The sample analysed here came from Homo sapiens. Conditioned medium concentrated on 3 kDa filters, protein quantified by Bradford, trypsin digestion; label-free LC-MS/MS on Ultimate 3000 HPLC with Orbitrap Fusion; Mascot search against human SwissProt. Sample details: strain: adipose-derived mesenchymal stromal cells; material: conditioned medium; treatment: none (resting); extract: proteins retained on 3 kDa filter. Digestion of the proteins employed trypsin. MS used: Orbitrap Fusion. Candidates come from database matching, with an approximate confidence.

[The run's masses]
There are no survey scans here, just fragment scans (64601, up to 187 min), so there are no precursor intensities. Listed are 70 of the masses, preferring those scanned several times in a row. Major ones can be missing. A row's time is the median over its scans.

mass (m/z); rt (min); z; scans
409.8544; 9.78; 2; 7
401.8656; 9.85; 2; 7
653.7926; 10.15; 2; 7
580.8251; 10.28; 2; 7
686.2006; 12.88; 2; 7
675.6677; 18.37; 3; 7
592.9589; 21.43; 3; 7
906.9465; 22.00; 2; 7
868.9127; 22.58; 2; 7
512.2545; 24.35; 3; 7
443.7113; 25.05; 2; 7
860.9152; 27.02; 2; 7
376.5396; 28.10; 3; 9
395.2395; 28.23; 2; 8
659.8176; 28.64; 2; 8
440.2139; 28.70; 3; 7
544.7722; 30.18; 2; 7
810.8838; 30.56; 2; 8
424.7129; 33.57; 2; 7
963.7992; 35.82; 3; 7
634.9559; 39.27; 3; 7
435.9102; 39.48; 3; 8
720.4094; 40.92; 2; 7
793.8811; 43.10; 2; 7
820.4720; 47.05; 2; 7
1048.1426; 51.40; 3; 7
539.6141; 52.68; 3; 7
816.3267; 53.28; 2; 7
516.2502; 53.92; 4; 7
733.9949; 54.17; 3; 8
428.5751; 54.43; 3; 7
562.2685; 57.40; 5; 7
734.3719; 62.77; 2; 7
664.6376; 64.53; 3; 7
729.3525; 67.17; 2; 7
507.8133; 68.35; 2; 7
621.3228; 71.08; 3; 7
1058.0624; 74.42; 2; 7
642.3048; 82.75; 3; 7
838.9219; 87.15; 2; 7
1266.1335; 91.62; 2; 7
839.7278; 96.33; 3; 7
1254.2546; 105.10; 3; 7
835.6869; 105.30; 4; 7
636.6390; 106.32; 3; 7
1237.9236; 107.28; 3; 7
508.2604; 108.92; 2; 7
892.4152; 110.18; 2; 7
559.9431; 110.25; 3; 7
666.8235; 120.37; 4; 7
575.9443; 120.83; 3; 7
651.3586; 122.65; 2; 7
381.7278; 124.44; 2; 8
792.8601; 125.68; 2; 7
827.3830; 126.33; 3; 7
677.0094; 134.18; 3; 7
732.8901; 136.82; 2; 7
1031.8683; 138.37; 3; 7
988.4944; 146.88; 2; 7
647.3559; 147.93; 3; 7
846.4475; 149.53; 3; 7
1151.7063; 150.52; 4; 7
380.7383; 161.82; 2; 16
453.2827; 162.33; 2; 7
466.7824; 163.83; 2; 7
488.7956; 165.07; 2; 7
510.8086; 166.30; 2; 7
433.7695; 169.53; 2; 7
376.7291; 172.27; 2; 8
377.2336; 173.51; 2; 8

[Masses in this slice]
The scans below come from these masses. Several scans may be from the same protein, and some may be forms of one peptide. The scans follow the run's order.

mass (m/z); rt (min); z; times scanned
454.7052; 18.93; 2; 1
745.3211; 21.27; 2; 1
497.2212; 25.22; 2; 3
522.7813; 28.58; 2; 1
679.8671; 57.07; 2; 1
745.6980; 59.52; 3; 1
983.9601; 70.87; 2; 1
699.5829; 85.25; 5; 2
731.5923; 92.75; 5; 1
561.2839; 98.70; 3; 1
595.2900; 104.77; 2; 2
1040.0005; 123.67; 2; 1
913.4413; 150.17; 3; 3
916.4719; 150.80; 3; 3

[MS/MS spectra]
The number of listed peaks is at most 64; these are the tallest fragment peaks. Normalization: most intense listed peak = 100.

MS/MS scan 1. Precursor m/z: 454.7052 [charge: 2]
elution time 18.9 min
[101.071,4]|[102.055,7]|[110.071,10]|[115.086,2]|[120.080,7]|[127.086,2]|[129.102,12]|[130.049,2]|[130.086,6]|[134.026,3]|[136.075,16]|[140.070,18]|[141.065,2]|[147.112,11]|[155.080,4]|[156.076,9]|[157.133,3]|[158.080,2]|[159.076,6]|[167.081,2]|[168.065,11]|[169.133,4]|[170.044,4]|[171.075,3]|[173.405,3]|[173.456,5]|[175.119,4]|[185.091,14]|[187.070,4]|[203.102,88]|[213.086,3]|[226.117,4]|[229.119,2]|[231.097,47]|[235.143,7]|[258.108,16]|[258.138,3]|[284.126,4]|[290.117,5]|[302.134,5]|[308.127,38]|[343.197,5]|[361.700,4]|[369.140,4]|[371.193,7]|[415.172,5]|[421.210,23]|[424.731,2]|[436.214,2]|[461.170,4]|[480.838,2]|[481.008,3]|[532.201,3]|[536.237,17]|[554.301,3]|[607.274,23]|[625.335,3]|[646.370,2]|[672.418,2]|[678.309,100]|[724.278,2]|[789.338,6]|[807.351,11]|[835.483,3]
Possible identities:
* TEAADLC[Carboxymethyl]K (0.99)
Source protein: CD44 antigen (CD44, P16070)
Assignments:
- imm E, 102.055
- y1-H2O, 129.102
- y1-NH3, 130.086
- y1, 147.112
- int AD-CO, 159.076
- int AD, 187.070
- a2, 203.102
- b2-H2O, 213.086
- int DL, 229.119
- b2, 231.097
- int AAD, 258.108
- b3-H2O, 284.126
- y2-H2O, 290.117
- b3, 302.134
- y2, 308.127
- int AADL, 371.193
- y3, 421.210
- int ADLC[Carboxymethyl], 461.170
- y4, 536.237
- y5, 607.274
- y6, 678.309
- y7-H2O, 789.338
- y7, 807.351

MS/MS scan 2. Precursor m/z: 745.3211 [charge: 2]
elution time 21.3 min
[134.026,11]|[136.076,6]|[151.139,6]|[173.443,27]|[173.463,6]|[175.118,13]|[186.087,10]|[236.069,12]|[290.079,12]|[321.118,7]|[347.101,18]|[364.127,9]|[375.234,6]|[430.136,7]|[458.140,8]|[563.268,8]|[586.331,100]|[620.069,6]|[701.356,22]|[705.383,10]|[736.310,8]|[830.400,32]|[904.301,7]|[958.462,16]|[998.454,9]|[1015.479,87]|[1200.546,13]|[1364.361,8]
Possible identities:
* GAC[Carboxymethyl]GQGQEDPNSLR (0.99)
Source protein: Serine protease HTRA1 (HTRA1, Q92743)
Assignments:
- y1, 175.118
- int GQ, 186.087
- b3, 290.079
- b4, 347.101
- y3, 375.234
- b5-NH3, 458.140
- y10-H2O++, 563.268
- y5, 586.331
- y6, 701.356
- prec-H2O++, 736.310
- y7, 830.400
- b9, 904.301
- y8, 958.462
- y9-NH3, 998.454
- y9, 1015.479
- y11, 1200.546

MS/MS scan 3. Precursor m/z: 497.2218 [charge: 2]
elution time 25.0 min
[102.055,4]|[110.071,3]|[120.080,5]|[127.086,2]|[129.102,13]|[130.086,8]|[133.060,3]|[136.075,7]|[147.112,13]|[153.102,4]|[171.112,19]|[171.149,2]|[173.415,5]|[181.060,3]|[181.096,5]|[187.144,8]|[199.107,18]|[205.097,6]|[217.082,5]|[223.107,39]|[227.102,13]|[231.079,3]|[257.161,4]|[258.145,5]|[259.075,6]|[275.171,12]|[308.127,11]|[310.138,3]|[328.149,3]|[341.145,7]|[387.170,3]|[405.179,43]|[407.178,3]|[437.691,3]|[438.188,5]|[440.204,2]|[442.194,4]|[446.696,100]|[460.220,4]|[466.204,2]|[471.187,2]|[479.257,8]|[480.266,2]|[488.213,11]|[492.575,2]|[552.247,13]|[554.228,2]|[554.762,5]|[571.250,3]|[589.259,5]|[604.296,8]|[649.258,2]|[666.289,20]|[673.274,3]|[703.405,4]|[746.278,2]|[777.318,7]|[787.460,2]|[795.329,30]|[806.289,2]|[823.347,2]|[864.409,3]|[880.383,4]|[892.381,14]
Possible identities:
* TPENFPC[Carboxymethyl]K (0.99)
Source protein: Plasminogen (PLG, P00747)
Assignments:
- imm E, 102.055
- imm F, 120.080
- y1-H2O, 129.102
- y1-NH3, 130.086
- y1, 147.112
- a2, 171.112
- b2-H2O, 181.096
- b2, 199.107
- int PE, 227.102
- int PC[Carboxymethyl]-CO, 231.079
- int PC[Carboxymethyl], 259.075
- y2, 308.127
- b3-H2O, 310.138
- b3, 328.149
- int PEN, 341.145
- y3-H2O, 387.170
- y3, 405.179
- y7-H2O++, 437.691
- b4, 442.194
- y7++, 446.696
- prec-H2O++, 488.213
- y4, 552.247
- b5-H2O, 571.250
- b5, 589.259
- y5-NH3, 649.258
- y5, 666.289
- int PENFPC[Carboxymethyl], 746.278
- y6-H2O, 777.318
- y6, 795.329
- y7, 892.381

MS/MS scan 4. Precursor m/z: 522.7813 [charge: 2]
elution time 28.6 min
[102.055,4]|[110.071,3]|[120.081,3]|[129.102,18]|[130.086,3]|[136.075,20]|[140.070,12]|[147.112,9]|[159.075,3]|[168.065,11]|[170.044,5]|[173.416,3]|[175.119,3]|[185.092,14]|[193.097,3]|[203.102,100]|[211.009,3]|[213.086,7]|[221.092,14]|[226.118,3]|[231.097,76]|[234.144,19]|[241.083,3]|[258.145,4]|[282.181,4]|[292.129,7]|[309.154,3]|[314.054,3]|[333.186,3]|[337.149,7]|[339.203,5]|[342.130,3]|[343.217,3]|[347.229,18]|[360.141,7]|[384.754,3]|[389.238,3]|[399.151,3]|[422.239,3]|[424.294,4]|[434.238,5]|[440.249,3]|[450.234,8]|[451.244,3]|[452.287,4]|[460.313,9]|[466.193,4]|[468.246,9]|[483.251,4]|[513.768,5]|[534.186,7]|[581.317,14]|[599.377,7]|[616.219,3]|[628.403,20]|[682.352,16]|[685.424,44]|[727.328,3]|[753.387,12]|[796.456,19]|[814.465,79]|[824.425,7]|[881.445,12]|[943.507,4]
Possible identities: no reliable match
Seems to contain ions of: YGAATFTSAR/2 at m/z 522.76, with y1 175.119, b2 221.092, b3 292.129, y3 333.186, y4 434.238, y6 682.352, y7 753.387, y8 824.425, y9 881.445

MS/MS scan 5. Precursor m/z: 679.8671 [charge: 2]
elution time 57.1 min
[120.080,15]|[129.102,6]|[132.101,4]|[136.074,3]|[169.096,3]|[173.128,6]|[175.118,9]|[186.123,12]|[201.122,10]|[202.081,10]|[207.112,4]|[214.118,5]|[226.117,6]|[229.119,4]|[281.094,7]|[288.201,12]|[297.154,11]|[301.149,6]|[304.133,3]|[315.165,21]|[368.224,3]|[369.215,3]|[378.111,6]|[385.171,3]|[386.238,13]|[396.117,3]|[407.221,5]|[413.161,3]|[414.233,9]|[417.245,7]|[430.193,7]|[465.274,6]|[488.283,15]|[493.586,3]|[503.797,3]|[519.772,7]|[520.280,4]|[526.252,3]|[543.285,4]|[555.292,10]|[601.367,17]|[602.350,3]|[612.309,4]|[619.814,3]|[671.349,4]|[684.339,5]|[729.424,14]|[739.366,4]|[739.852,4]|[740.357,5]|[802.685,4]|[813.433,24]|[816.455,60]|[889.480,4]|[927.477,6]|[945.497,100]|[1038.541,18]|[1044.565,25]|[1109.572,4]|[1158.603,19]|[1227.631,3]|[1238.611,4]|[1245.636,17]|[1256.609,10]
Possible identities:
* ISNVESQLAEIR (0.99)
Assignments:
- a2, 173.128
- y1, 175.118
- int NV-CO, 186.123
- b2, 201.122
- int SN, 202.081
- int NV, 214.118
- int VE, 229.119
- y2, 288.201
- b3-H2O, 297.154
- int SNV, 301.149
- b3, 315.165
- a4, 386.238
- b4, 414.233
- y3, 417.245
- int SNVE, 430.193
- y4, 488.283
- b5-NH3, 526.252
- y5, 601.367
- prec-NH3++, 671.349
- y6, 729.424
- b7-H2O, 740.357
- y7, 816.455
- y8-H2O, 927.477
- y8, 945.497
- y9, 1044.565
- y10, 1158.603
- y11-H2O, 1227.631
- y11, 1245.636

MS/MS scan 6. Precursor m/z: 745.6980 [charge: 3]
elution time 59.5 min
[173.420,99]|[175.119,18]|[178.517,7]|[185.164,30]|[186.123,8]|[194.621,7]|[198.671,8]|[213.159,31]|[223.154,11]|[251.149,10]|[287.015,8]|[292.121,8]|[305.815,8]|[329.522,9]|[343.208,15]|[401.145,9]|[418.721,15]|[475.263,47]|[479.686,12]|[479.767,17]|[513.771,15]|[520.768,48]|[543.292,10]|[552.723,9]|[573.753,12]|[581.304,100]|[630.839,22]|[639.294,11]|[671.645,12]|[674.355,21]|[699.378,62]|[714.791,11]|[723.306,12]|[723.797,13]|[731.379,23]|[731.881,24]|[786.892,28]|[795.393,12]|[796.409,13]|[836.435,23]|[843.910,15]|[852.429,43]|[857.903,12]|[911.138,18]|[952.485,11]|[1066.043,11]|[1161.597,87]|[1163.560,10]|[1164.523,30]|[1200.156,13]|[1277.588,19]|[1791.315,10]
Possible identities:
* LGC[Carboxymethyl]SLNQNSVPDIHGVEAPAR (0.99)
Source protein: Dystroglycan 1 (DAG1, Q14118)
Assignments:
- y1, 175.119
- int IH-CO, 223.154
- int IH, 251.149
- y3, 343.208
- b4-H2O, 401.145
- y8++, 418.721
- y9++, 475.263
- y5, 543.292
- y11++, 581.304
- y12++, 630.839
- y13++, 674.355
- y7, 699.378
- y14++, 731.379
- y14++ 13C, 731.881
- y15-NH3++, 786.892
- y15++, 795.393
- y8, 836.435
- y16-NH3++, 843.910
- y16++, 852.429
- y18++, 952.485
- y11, 1161.597

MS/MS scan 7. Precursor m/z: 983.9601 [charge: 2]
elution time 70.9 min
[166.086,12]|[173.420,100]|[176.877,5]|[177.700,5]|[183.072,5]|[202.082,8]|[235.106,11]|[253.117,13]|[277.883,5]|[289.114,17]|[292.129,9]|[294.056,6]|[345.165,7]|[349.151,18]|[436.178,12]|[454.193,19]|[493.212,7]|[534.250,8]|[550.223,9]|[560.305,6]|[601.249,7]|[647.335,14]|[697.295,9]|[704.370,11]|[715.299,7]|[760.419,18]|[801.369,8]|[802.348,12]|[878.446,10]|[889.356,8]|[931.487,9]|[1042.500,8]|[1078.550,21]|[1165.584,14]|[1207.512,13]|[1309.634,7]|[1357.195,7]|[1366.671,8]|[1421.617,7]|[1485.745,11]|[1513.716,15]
Possible identities:
* ISSSKGSLGGGFSSGGFSGGSF (0.99)
Source protein: Keratin, type I cytoskeletal 10 (KRT10, P13645) (or a close relative), a common contaminant
Assignments:
- y1, 166.086
- int SGG, 202.082
- y2-H2O, 235.106
- y2, 253.117
- int SSGG, 289.114
- y3-H2O, 292.129
- y4-H2O, 349.151
- y5-H2O, 436.178
- y5, 454.193
- b6, 560.305
- b7, 647.335
- y8-H2O, 697.295
- y8, 715.299
- b8, 760.419
- y9, 802.348
- y10, 889.356
- b11, 931.487
- b12, 1078.550
- b13, 1165.584
- y14, 1207.512
- b15, 1309.634
- b16, 1366.671
- b17, 1513.716

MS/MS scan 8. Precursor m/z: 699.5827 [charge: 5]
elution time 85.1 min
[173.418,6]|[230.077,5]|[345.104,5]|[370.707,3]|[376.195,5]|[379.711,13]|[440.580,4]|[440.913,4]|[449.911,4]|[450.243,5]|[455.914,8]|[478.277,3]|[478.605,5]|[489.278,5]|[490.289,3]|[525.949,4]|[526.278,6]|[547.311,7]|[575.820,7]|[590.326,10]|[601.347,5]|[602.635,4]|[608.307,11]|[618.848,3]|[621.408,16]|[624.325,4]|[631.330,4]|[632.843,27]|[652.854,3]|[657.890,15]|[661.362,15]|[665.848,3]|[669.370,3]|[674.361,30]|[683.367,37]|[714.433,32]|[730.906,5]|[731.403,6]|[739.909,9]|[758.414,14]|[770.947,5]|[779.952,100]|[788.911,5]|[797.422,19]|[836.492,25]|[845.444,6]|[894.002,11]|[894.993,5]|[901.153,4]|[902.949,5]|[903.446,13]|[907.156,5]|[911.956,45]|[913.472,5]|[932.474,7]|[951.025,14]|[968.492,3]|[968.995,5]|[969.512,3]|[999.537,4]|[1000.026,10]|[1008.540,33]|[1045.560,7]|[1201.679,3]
Possible identities: unknown

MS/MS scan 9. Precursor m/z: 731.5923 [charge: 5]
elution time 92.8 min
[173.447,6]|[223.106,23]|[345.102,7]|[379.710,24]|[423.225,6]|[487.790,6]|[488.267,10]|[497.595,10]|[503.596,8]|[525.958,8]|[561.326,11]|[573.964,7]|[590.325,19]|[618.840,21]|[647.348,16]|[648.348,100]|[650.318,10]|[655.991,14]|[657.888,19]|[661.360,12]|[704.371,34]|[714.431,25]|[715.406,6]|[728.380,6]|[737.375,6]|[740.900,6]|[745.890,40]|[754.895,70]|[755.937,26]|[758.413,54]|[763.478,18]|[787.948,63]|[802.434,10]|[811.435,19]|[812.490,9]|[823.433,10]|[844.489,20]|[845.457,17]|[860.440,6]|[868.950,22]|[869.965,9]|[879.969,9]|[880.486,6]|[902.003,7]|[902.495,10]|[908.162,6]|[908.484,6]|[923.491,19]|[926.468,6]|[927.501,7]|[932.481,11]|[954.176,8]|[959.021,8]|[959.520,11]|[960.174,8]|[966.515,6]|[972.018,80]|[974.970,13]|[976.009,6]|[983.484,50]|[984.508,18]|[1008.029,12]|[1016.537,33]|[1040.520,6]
Possible identities: not identified

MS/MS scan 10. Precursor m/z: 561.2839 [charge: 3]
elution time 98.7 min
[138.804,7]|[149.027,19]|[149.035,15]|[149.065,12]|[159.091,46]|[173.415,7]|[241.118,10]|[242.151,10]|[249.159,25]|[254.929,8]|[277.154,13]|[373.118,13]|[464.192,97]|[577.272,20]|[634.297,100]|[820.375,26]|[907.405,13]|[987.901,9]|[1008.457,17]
Possible identities:
* YILQGVTSWGLGC[Carboxymethyl]AR (0.99)
Source protein: Plasminogen (PLG, P00747) (or a close relative)
Assignments:
- imm W, 159.091
- int LQ, 242.151
- a2, 249.159
- b2, 277.154
- y4, 464.192
- y5, 577.272
- y6, 634.297
- y7, 820.375
- y8, 907.405
- y9, 1008.457

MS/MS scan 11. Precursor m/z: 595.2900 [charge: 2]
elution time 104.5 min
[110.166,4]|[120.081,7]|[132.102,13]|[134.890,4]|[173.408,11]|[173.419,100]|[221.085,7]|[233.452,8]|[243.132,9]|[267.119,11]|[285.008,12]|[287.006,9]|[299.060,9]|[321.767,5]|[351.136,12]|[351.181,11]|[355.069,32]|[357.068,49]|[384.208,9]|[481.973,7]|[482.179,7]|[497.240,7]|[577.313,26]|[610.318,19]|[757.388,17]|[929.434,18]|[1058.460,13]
Possible identities: no reliable match

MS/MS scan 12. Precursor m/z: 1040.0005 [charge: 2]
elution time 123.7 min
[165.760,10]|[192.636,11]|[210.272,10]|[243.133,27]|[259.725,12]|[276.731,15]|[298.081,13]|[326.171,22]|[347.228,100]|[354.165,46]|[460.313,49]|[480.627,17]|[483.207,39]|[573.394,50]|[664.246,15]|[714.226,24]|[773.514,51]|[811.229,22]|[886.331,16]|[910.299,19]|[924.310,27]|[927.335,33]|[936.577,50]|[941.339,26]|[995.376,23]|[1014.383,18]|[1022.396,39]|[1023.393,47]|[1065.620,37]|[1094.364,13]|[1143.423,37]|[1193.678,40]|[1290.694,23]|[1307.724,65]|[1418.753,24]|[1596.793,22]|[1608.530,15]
Possible identities:
* [Gln->pyro-Glu]-QEIEC[Carboxymethyl]QNQEYSLLLSIK (0.99)
Source protein: Keratin, type I cytoskeletal 9 (KRT9, P35527) (or a close relative), a common contaminant
Assignments:
- int EI, 243.133
- a3, 326.171
- y3, 347.228
- b3, 354.165
- y4, 460.313
- b4, 483.207
- y5, 573.394
- y7, 773.514
- b7, 886.331
- y8, 936.577
- b8, 1014.383
- y9, 1065.620
- b9, 1143.423
- y10, 1193.678
- y11-NH3, 1290.694
- y11, 1307.724
- y12-NH3, 1418.753
- y13, 1596.793

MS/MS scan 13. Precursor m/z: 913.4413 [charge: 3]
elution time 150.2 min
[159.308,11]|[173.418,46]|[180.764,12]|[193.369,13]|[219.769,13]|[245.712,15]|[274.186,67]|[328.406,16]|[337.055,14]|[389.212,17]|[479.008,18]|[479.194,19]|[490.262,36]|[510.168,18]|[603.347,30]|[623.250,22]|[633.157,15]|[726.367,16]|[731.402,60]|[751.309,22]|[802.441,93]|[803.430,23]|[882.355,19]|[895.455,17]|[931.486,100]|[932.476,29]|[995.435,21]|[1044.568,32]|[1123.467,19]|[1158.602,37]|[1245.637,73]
Possible identities:
* YC[Carboxymethyl]GQLQMIQEQISNLEAQITDVR (0.99)
Source protein: Keratin, type I cytoskeletal 9 (KRT9, P35527) (or a close relative), a common contaminant
Assignments:
- y2, 274.186
- y3, 389.212
- y4, 490.262
- b4, 510.168
- y5, 603.347
- b5, 623.250
- y6, 731.402
- b6, 751.309
- y7, 802.441
- b7, 882.355
- y8, 931.486
- b8, 995.435
- y9, 1044.568
- y10, 1158.602
- y11, 1245.637

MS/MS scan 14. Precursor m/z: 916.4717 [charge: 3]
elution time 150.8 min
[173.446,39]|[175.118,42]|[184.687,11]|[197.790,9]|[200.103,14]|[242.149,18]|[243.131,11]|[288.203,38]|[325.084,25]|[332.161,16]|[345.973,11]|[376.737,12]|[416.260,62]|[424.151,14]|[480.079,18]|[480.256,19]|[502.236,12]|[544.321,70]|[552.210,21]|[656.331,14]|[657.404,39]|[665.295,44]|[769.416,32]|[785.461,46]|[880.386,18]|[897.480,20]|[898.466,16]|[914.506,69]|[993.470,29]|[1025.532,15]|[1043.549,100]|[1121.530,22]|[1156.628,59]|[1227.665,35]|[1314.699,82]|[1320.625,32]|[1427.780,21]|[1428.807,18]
Possible identities:
* YC[Carboxymethyl]VQLSQIQAQISALEEQLQQIR (0.99)
Source protein: Keratin, type I cytoskeletal 10 (KRT10, P13645) (or a close relative), a common contaminant
Assignments:
- y1, 175.118
- int QA, 200.103
- int QL, 242.149
- y2, 288.203
- b2, 325.084
- y3, 416.260
- b3, 424.151
- int C[Carboxymethyl]VQL, 502.236
- y4, 544.321
- b4, 552.210
- y5, 657.404
- b5, 665.295
- y13-H2O++, 769.416
- y6, 785.461
- b7, 880.386
- y7-NH3, 897.480
- y7, 914.506
- b8, 993.470
- y8-H2O, 1025.532
- y8, 1043.549
- b9, 1121.530
- y9, 1156.628
- y10, 1227.665
- y11, 1314.699
- b11, 1320.625
- y12, 1427.780

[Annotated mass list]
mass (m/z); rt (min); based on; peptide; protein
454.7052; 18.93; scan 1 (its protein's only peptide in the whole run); TEAADLC[Carboxymethyl]K; CD44 (rests on one peptide)
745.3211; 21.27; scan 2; GAC[Carboxymethyl]GQGQEDPNSLR; HTRA1
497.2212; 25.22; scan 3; TPENFPC[Carboxymethyl]K; PLG
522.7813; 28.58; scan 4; unknown; -
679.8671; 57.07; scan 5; ISNVESQLAEIR; -
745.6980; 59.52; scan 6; LGC[Carboxymethyl]SLNQNSVPDIHGVEAPAR; DAG1
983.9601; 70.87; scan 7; ISSSKGSLGGGFSSGGFSGGSF; KRT10 (or a close relative), a contaminant
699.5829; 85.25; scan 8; unknown; -
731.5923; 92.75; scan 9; unknown; -
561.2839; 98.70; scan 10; YILQGVTSWGLGC[Carboxymethyl]AR; PLG (or a close relative)
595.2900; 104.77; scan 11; unknown; -
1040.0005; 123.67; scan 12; [Gln->pyro-Glu]-QEIEC[Carboxymethyl]QNQEYSLLLSIK; KRT9 (or a close relative), a contaminant
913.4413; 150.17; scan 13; YC[Carboxymethyl]GQLQMIQEQISNLEAQITDVR; KRT9 (or a close relative), a contaminant
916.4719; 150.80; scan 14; YC[Carboxymethyl]VQLSQIQAQISALEEQLQQIR; KRT10 (or a close relative), a contaminant

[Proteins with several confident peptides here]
- Scans 3 and 10: 2 peptides of Plasminogen (PLG, P00747). These scans cover residues 310-317 and 772-786 of its 810 residues. 1 of the peptides could also come from a close relative.
- Scans 7 and 14: 2 peptides of Keratin, type I cytoskeletal 10 (KRT10, P13645), a common contaminant. These scans cover residues 36-57 and 400-422 of its 584 residues.
- Scans 12 and 13: 2 peptides of Keratin, type I cytoskeletal 9 (KRT9, P35527), a common contaminant. These scans cover residues 405-444 of its 623 residues.